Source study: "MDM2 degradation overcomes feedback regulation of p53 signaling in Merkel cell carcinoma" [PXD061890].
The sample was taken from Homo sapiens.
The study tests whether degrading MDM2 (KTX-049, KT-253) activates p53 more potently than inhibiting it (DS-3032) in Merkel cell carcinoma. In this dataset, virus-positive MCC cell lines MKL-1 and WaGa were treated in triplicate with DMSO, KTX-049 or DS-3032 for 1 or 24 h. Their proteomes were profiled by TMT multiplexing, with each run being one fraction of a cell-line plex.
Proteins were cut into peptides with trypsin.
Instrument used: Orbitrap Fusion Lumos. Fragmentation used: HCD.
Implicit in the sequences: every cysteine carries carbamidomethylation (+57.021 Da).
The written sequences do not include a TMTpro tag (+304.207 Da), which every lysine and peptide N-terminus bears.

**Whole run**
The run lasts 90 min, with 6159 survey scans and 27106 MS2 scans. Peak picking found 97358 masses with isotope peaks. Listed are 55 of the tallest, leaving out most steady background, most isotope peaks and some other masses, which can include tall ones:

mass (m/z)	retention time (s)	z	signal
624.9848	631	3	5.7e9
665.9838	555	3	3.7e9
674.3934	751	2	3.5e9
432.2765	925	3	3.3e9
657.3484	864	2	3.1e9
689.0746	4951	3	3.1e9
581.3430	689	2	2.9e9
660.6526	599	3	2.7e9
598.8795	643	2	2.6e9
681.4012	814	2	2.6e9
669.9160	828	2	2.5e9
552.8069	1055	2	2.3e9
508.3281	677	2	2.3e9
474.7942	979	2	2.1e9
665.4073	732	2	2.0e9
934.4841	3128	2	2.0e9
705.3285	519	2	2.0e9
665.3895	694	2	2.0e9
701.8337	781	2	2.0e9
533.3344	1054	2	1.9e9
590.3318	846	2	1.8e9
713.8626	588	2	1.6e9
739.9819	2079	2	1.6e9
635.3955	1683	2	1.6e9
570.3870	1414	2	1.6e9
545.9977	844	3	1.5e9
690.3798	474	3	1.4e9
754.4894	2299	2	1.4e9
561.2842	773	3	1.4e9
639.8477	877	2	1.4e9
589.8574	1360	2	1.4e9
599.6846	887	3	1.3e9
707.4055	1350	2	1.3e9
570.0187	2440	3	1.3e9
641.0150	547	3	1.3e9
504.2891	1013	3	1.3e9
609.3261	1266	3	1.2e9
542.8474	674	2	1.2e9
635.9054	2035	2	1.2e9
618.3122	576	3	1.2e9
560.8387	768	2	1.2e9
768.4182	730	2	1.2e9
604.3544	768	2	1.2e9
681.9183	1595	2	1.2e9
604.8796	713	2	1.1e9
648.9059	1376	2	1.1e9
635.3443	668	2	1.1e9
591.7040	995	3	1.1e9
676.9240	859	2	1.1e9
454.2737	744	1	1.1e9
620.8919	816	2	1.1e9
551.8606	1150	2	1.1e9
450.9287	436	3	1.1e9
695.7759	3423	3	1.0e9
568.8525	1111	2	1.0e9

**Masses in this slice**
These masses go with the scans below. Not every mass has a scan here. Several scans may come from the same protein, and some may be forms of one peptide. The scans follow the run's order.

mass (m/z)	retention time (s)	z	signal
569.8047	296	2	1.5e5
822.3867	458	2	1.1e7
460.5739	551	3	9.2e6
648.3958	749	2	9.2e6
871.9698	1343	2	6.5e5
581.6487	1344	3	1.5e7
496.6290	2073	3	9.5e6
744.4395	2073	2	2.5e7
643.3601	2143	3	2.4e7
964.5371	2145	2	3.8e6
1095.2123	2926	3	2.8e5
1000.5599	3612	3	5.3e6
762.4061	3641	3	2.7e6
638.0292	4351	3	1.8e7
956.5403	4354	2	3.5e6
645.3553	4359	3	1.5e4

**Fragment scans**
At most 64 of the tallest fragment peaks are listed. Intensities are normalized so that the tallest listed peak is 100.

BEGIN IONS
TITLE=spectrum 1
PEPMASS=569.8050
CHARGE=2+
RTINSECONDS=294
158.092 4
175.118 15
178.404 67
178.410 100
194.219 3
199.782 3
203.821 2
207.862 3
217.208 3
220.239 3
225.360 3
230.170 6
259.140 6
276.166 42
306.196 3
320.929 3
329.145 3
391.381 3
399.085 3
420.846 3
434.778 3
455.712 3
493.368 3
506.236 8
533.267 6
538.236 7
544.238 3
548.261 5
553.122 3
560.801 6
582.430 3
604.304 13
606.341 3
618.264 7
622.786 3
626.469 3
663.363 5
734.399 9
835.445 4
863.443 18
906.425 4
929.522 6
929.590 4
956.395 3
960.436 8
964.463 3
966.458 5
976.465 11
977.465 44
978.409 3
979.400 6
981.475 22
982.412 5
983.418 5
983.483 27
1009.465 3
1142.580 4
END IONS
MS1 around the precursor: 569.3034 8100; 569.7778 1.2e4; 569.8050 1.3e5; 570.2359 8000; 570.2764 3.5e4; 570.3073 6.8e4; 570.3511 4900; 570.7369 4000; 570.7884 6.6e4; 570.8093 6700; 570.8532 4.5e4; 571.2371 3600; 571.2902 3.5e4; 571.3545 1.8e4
Suggested sequence: TEAGAETR
Confidence: 98%
Protein: ATP-dependent RNA helicase DDX24 (DDX24, Q9GZR7)
Peaks accounted for: 276.17 [y(2)]; 863.44 [b(6)]; 175.12 [y(1)]; 604.30 [y(6)]; 734.40 [b(5)]; 259.14 [y(2)-NH3]; 533.27 [y(5)]; 560.80 [parent-H2O++]; 663.36 [b(4)]; 158.09 [y(1)-NH3]; 835.45 [a(6)]; 606.34 [b(3)]; 329.15 [internal-EAGA]

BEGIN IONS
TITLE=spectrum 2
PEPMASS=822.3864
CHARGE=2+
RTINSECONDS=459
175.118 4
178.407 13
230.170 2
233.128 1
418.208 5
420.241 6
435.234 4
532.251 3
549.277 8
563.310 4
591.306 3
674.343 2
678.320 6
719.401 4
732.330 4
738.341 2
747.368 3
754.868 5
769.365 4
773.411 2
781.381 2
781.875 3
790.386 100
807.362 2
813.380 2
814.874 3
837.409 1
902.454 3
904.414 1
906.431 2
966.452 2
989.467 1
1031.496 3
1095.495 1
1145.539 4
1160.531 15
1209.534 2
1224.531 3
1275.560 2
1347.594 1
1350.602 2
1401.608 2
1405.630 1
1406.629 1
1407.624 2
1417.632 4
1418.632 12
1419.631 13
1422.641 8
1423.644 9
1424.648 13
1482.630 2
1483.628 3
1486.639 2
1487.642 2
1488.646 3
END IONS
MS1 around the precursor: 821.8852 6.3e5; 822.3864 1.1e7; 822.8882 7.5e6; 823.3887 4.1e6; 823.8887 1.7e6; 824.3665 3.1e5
Suggested sequence: DGNM(ox)VEENPYR
Confidence: 99%
Protein: tRNA (guanine(27)-N(2))-dimethyltransferase (TRMT1L, Q7Z2T5)
Peaks accounted for: 790.39 [parent-CH4SO++]; 1160.53 [y(10)-CH4SO]; 549.28 [y(4)]; 420.24 [b(1)]; 678.32 [y(5)]; 418.21 [y(3)-NH3]; 435.23 [y(3)]; 563.31 [a(3)]; 1145.54 [b(8)-CH4SO]; 175.12 [y(1)]; 1224.53 [y(10)]; 902.45 [b(6)-CH4SO]; 1031.50 [b(7)-CH4SO]; 591.31 [b(3)]; 532.25 [y(4)-NH3]; 813.38 [parent-H2O++]; 906.43 [y(7)]; 1209.53 [b(8)]; 807.36 [y(6)]; 773.41 [b(5)-CH4SO]; 738.34 [b(4)]; 674.34 [b(4)-CH4SO]; 966.45 [b(6)]; 989.47 [y(8)-CH4SO]; 1095.50 [b(7)]; 837.41 [b(5)]

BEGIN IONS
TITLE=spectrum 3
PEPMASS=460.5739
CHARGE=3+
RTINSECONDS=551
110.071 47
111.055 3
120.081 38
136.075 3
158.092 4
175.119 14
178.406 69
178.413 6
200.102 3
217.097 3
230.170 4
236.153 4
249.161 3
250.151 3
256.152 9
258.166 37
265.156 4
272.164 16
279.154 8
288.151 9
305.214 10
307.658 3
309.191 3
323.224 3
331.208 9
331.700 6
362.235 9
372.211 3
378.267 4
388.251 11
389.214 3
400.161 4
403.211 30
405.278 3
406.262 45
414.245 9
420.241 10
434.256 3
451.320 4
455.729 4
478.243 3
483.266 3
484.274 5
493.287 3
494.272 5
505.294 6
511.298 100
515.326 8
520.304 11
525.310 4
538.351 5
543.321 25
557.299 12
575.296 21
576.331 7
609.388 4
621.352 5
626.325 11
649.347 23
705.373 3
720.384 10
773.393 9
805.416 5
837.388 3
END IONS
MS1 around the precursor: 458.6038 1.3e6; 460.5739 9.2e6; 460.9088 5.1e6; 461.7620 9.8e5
Suggested sequence: THFDPM(ox)GVR
Confidence: 99%
Protein: tRNA (guanine(27)-N(2))-dimethyltransferase (TRMT1L, Q7Z2T5)
Peaks accounted for: 511.30 [y(5)-CH4SO]; 110.07 [immonium H]; 406.26 [b(1)]; 120.08 [immonium F]; 403.21 [b(4)++]; 543.32 [b(2)]; 575.30 [y(5)]; 272.16 [b(2)++]; 175.12 [y(1)]; 626.33 [y(6)-CH4SO]; 305.21 [intact tag]; 256.15 [y(5)-CH4SO++]; 414.25 [y(4)-CH4SO]; 773.39 [y(7)-CH4SO]; 288.15 [y(5)++]; 331.21 [y(3)]; 515.33 [a(2)]; 805.42 [b(4)]; 158.09 [y(1)-NH3]; 400.16 [internal-HFD]; 378.27 [a(1)]; 525.31 [b(2)-H2O]; 478.24 [y(4)]; 837.39 [y(7)]

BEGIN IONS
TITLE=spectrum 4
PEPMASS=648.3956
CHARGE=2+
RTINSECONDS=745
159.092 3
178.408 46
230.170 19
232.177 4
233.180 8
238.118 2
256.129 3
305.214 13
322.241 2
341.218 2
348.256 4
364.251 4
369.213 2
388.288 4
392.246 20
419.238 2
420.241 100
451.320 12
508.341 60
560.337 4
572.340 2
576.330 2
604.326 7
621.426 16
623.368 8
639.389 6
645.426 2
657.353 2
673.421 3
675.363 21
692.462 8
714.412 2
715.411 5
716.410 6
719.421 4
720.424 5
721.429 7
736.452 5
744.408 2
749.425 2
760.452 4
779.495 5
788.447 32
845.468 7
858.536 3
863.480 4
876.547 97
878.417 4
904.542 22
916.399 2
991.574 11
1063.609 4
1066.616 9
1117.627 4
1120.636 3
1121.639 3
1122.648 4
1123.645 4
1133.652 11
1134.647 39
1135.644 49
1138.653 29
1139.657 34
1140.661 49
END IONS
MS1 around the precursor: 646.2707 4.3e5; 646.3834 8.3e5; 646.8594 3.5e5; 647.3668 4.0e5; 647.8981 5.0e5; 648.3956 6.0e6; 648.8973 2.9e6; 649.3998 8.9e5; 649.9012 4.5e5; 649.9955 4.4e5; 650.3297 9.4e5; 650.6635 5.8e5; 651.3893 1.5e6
Suggested sequence: DPSAIGK
Confidence: 99%
Protein: Caspase-6 (CASP6, P55212)
Peaks accounted for: 420.24 [b(1)]; 876.55 [y(6)]; 508.34 [y(2)]; 788.45 [b(5)]; 675.36 [b(4)]; 392.25 [a(1)]; 621.43 [y(3)]; 305.21 [intact tag]; 451.32 [y(1)]; 692.46 [y(4)]; 604.33 [b(3)]; 845.47 [b(6)]; 639.39 [parent-H2O++]; 779.50 [y(5)]; 760.45 [a(5)]; 858.54 [y(6)-H2O]; 256.13 [internal-PSA]; 657.35 [b(4)-H2O]; 576.33 [a(3)]; 238.12 [internal-PSA-H2O]; 369.21 [internal-PSAI]

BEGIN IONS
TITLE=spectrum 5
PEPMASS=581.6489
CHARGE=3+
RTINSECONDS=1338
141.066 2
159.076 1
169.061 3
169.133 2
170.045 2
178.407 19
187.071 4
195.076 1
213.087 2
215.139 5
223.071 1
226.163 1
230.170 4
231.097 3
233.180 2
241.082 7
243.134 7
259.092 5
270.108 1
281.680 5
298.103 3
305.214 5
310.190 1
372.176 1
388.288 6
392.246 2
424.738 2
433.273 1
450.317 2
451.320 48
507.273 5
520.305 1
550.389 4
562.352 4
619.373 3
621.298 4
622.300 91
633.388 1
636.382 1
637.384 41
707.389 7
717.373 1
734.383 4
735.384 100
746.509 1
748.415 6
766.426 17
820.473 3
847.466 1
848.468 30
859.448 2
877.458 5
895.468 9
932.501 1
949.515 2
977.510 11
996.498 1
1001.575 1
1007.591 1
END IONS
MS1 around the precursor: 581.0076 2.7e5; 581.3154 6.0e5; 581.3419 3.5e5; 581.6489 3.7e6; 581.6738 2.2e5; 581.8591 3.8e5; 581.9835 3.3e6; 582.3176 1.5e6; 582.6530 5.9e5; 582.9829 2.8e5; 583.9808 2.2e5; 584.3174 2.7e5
Suggested sequence: SDDILEEGEK
Confidence: 99%
Protein: tRNA (guanine(27)-N(2))-dimethyltransferase (TRMT1L, Q7Z2T5)
Peaks accounted for: 735.38 [b(4)]; 622.30 [b(3)]; 451.32 [y(1)]; 637.38 [y(3)]; 848.47 [b(5)]; 766.43 [y(4)]; 977.51 [b(6)]; 895.47 [y(5)]; 241.08 [internal-EE-H2O]; 243.13 [internal-LE]; 707.39 [a(4)]; 748.42 [y(4)-H2O]; 305.21 [intact tag]; 259.09 [internal-EE]; 507.27 [b(2)]; 877.46 [y(5)-H2O]; 281.68 [y(2)-H2O++]; 215.14 [internal-LE-CO]; 187.07 [internal-EG]; 562.35 [y(2)-H2O]; 231.10 [internal-EE-CO]; 820.47 [a(5)]; 169.06 [internal-EG-H2O]; 619.37 [y(3)-H2O]; 392.25 [b(1)]; 949.52 [a(6)]; 159.08 [internal-EG-CO]; 310.19 [y(3)-H2O++]; 717.37 [b(4)-H2O]; 372.18 [internal-LEE]; 226.16 [y(1)++]

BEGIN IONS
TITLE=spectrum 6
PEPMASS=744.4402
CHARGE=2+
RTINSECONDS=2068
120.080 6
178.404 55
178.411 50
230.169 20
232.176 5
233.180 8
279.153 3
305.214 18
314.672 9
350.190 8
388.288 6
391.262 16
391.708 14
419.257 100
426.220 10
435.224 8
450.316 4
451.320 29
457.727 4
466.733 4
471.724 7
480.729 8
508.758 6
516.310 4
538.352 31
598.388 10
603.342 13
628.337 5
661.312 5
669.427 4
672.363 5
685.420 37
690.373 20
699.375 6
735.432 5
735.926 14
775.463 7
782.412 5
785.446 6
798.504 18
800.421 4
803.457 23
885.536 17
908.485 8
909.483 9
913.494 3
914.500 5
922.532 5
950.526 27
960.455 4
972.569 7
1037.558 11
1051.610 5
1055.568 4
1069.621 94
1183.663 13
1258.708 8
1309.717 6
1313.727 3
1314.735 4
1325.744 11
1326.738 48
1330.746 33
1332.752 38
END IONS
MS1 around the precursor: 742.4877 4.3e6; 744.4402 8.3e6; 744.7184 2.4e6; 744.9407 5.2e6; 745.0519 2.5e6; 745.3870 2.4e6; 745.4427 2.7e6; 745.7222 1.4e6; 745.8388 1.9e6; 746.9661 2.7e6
Suggested sequence: NPSSLFSK
Confidence: 99%
Protein: ATP-dependent RNA helicase DDX24 (DDX24, Q9GZR7)
Peaks accounted for: 419.26 [b(1)]; 1069.62 [y(7)]; 685.42 [y(3)]; 538.35 [y(2)]; 451.32 [y(1)]; 950.53 [b(6)]; 803.46 [b(5)]; 690.37 [b(4)]; 305.21 [intact tag]; 798.50 [y(4)]; 885.54 [y(5)]; 391.26 [a(1)]; 735.93 [parent-NH3++]; 603.34 [b(3)]; 1037.56 [b(7)]; 435.22 [internal-SSLF]; 972.57 [y(6)]; 775.46 [a(5)]; 785.45 [b(5)-H2O]; 120.08 [immonium F]; 672.36 [b(4)-H2O]; 1051.61 [y(7)-H2O]; 735.43 [parent-H2O++]; 922.53 [a(6)]; 516.31 [b(2)]

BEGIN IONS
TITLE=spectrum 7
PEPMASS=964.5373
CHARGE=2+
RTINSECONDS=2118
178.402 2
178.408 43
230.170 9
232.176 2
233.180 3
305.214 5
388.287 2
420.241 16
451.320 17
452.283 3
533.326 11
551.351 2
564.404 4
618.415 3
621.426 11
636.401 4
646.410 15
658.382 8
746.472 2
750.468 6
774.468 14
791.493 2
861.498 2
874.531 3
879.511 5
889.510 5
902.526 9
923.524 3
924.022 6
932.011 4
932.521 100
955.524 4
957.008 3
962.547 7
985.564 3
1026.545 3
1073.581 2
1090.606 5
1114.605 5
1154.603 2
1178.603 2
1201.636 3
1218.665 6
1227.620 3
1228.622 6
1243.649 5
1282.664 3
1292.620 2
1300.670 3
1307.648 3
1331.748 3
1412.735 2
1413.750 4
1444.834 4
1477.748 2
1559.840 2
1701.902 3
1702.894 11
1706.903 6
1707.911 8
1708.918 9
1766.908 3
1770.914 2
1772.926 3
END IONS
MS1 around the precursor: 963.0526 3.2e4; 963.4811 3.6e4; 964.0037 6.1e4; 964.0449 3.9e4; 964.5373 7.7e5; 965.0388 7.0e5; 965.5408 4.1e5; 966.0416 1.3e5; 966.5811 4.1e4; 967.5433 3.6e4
Suggested sequence: DLLQQM(ox)EEGLK
Confidence: 99%
Protein: LanC-like protein 2 (LANCL2, Q9NS86)
Peaks accounted for: 451.32 [y(1)]; 420.24 [b(1)]; 646.41 [b(3)]; 774.47 [b(4)]; 621.43 [y(3)]; 533.33 [b(2)]; 902.53 [b(5)]; 962.55 [y(6)-CH4SO]; 750.47 [y(4)]; 1218.67 [y(8)-CH4SO]; 1243.65 [b(8)-CH4SO]; 1090.61 [y(7)-CH4SO]; 879.51 [y(5)]; 305.21 [intact tag]; 1114.61 [b(7)-CH4SO]; 1444.83 [y(10)-CH4SO]; 1413.75 [b(10)-CH4SO]; 955.52 [parent-H2O++]; 564.40 [y(2)]; 1300.67 [b(9)-CH4SO]; 985.56 [b(6)-CH4SO]; 618.42 [a(3)]; 1282.66 [y(8)]; 1026.55 [y(6)]; 1331.75 [y(9)-CH4SO]; 874.53 [a(5)]; 1307.65 [b(8)]; 1154.60 [y(7)]; 1477.75 [b(10)]; 861.50 [y(5)-H2O]; 746.47 [a(4)]; 1178.60 [b(7)]

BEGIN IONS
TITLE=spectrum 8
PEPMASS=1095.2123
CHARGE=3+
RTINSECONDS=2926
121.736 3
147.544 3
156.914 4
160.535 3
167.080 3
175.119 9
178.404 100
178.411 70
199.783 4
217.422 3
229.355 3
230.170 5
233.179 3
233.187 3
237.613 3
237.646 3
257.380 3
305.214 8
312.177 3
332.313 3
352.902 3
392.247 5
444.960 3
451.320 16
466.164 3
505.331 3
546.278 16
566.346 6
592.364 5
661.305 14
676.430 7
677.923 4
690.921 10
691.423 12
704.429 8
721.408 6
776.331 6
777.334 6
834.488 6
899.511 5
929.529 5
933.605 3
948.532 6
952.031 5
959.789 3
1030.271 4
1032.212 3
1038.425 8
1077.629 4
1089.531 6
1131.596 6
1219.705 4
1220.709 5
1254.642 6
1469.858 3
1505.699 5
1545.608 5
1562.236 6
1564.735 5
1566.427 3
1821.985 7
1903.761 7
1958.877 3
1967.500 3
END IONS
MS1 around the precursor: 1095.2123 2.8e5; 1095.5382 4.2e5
Suggested sequence: SLSEINKPNFYNN(deam)DFDDDFSHR
Confidence: 30%
Next best: SLSEINKPNFYN(deam)NDFDDDFSHR (25%); SLSEINKPNFYNNDFDDDFSHR as its M+1 isotope (15%); SLSEINKPN(deam)FYNNDFDDDFSHR (15%)
The 1 Da shift has two readings: isotope or deamidation.
Protein: Deoxynucleotidyltransferase terminal-interacting protein 2 (DNTTIP2, Q5QJE6)
Peaks accounted for (best match): 546.28 [y(4)]; 661.31 [y(5)]; 691.42 [b(7)++ isotope]; 690.92 [b(7)++]; 175.12 [y(1)]; 305.21 [intact tag]; 1038.43 [y(8)]; 1903.76 [y(15)]; 776.33 [y(6)]; 1089.53 [parent-NH3+++]; 948.53 [b(6)]; 834.49 [b(5)]; 721.41 [b(4)]; 1254.64 [b(16)++]; 592.36 [b(3)]; 392.25 [b(1)]; 505.33 [b(2)]; 312.18 [y(2)]

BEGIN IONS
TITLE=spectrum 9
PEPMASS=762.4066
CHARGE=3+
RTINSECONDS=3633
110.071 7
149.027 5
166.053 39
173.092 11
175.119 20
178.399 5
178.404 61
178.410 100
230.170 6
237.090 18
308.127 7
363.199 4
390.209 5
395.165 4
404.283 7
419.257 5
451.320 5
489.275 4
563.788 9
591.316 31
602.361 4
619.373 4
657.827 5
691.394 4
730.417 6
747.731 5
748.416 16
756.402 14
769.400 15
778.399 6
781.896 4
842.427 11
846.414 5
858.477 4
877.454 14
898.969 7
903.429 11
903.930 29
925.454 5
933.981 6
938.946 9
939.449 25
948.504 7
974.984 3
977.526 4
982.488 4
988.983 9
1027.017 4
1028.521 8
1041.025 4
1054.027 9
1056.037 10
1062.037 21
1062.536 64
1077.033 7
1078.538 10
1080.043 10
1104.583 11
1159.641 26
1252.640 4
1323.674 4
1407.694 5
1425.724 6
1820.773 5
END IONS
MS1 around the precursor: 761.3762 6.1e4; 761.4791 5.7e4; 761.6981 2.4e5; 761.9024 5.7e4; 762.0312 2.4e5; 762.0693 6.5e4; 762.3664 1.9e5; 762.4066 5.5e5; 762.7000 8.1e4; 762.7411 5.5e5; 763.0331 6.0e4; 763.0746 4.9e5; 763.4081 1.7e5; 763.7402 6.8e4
Suggested sequence: NLSELQDTSLQQLVSQR + a sodium ion in place of a proton (+21.982 Da) (site open)
Confidence: 90%
Protein: Deoxynucleotidyltransferase terminal-interacting protein 2 (DNTTIP2, Q5QJE6)
Peaks accounted for: 1159.64 [y(10)]; 175.12 [y(1)]; 748.42 [b(4)]; 769.40 [y(13)++]; 756.40 [parent-H2O+++]; 933.98 [y(16)++]; 730.42 [y(6)]; 1407.69 [y(12)-NH3]; 419.26 [b(1)]; 390.21 [y(3)]; 619.37 [b(3)]; 602.36 [y(5)]; 858.48 [y(7)]; 489.28 [y(4)]

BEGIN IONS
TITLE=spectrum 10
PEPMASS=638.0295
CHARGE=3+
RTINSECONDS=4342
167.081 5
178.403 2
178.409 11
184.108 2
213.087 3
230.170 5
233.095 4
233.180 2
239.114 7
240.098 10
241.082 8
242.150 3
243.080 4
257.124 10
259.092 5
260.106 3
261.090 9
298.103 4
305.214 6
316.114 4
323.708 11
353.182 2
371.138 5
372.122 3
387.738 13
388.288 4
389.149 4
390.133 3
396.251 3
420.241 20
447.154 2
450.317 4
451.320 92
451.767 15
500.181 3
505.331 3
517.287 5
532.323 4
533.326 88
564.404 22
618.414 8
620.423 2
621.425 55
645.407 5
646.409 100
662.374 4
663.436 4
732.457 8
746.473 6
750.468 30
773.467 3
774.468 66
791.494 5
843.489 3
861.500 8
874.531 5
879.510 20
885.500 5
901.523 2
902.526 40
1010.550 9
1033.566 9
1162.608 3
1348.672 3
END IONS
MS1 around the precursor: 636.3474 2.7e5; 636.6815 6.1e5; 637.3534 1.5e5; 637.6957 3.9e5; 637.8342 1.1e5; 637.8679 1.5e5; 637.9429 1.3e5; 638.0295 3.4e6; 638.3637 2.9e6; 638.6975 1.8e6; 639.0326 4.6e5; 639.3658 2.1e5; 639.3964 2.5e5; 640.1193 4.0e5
Relative to scan 7, the neutral mass is about 15.99 Da lighter. The peaks in common include scan 7's b(3), b(4), b(5), y(1), y(2), y(3), y(4) and y(5). Shifted by that mass: that scan's b(7) to 1162.61, y(6) to 1010.55.
Suggested sequence: DLLQQMEEGLK
Confidence: 99%
Protein: LanC-like protein 2 (LANCL2, Q9NS86)
Peaks accounted for: 646.41 [b(3)]; 451.32 [y(1)]; 533.33 [b(2)]; 774.47 [b(4)]; 621.43 [y(3)]; 902.53 [b(5)]; 750.47 [y(4)]; 564.40 [y(2)]; 879.51 [y(5)]; 420.24 [b(1)]; 257.12 [internal-QQ]; 1010.55 [y(6)]; 261.09 [internal-ME]; 1033.57 [b(6)]; 732.46 [y(4)-H2O]; 241.08 [internal-EE-H2O]; 861.50 [y(5)-H2O]; 618.41 [a(3)]; 746.47 [a(4)]; 305.21 [intact tag]; 371.14 [internal-QME-H2O]; 885.50 [b(5)-NH3]; 259.09 [internal-EE]; 874.53 [a(5)]; 298.10 [internal-EEG-H2O]; 316.11 [internal-EEG]; 233.10 [internal-ME-CO]; 389.15 [internal-QME]; 243.08 [internal-ME-H2O]; 505.33 [a(2)]; 1162.61 [b(7)]; 372.12 [internal-MEE-H2O]; 242.15 [internal-LQ]; 390.13 [internal-MEE]; 1348.67 [b(9)]; 260.11 [internal-QM]; 447.15 [internal-MEEG]

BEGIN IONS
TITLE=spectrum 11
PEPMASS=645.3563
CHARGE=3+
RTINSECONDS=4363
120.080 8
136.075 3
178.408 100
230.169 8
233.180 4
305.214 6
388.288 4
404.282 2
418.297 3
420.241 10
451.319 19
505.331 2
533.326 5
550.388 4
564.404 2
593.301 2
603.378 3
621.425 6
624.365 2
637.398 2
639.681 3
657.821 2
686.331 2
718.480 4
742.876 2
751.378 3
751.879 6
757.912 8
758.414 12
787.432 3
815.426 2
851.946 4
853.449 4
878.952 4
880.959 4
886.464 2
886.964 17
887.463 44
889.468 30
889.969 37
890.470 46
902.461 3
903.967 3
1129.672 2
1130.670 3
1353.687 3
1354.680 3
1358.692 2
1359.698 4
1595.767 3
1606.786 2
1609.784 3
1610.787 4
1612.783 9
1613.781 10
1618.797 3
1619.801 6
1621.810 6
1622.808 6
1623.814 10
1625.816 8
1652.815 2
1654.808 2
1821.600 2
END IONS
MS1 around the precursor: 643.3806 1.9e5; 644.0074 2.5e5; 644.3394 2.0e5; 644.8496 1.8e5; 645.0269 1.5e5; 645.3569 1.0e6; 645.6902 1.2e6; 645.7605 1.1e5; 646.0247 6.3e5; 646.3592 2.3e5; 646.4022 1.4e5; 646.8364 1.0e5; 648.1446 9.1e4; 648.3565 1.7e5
Suggested sequence: DLLQQMEEGLK with a sodium ion in place of a proton (+21.982 Da); the site is not settled
Confidence: 40%
Protein: LanC-like protein 2 (LANCL2, Q9NS86), if the peptide is right
Peaks accounted for: 451.32 [y(1)]; 758.41 [y(10)++ isotope]; 420.24 [b(1)]; 757.91 [y(10)++]; 621.43 [y(3)]; 305.21 [intact tag]; 533.33 [b(2)]; 639.68 [parent-NH3+++]; 564.40 [y(2)]; 505.33 [a(2)]

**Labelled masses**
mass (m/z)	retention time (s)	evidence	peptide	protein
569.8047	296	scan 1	TEAGAETR	DDX24
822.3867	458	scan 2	DGNM(ox)VEENPYR	TRMT1L
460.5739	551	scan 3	THFDPM(ox)GVR	TRMT1L
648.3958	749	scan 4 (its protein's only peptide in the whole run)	DPSAIGK	CASP6 (rests on one peptide)
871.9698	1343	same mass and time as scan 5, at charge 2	SDDILEEGEK	TRMT1L
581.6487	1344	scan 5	SDDILEEGEK	TRMT1L
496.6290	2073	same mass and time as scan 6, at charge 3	NPSSLFSK	DDX24
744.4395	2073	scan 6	NPSSLFSK	DDX24
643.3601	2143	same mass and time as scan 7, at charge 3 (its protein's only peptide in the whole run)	DLLQQM(ox)EEGLK	LANCL2 (rests on one peptide)
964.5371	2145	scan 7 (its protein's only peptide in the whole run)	DLLQQM(ox)EEGLK	LANCL2 (rests on one peptide)
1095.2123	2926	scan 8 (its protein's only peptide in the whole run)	SLSEINKPNFYNN(deam)DFDDDFSHR (uncertain)	DNTTIP2 (rests on one peptide)
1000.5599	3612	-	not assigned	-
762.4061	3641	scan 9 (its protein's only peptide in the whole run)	NLSELQDTSLQQLVSQR with a sodium ion in place of a proton (+21.982 Da) (unlocalised)	DNTTIP2 (rests on one peptide)
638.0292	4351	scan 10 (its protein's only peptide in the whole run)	DLLQQMEEGLK	LANCL2 (rests on one peptide)
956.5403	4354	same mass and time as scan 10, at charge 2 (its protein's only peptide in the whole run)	DLLQQMEEGLK	LANCL2 (rests on one peptide)
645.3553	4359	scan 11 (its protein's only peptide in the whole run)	DLLQQMEEGLK, carrying a sodium ion in place of a proton (+21.982 Da) at an undetermined site (only a guess)	LANCL2, if the peptide is right (rests on one peptide)

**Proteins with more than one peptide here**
- Scans 1 and 6: 2 peptides of ATP-dependent RNA helicase DDX24 (DDX24, Q9GZR7). These scans cover residues 64-71 and 279-286 of its 859 residues.
- Scans 2, 3 and 5: 3 peptides of tRNA (guanine(27)-N(2))-dimethyltransferase (TRMT1L, Q7Z2T5). These scans cover residues 337-346, 499-509 and 668-676 of its 733 residues.
- Scans 8 and 9: 2 peptides of Deoxynucleotidyltransferase terminal-interacting protein 2 (DNTTIP2, Q5QJE6). These scans cover residues 251-272 and 322-338 of its 756 residues.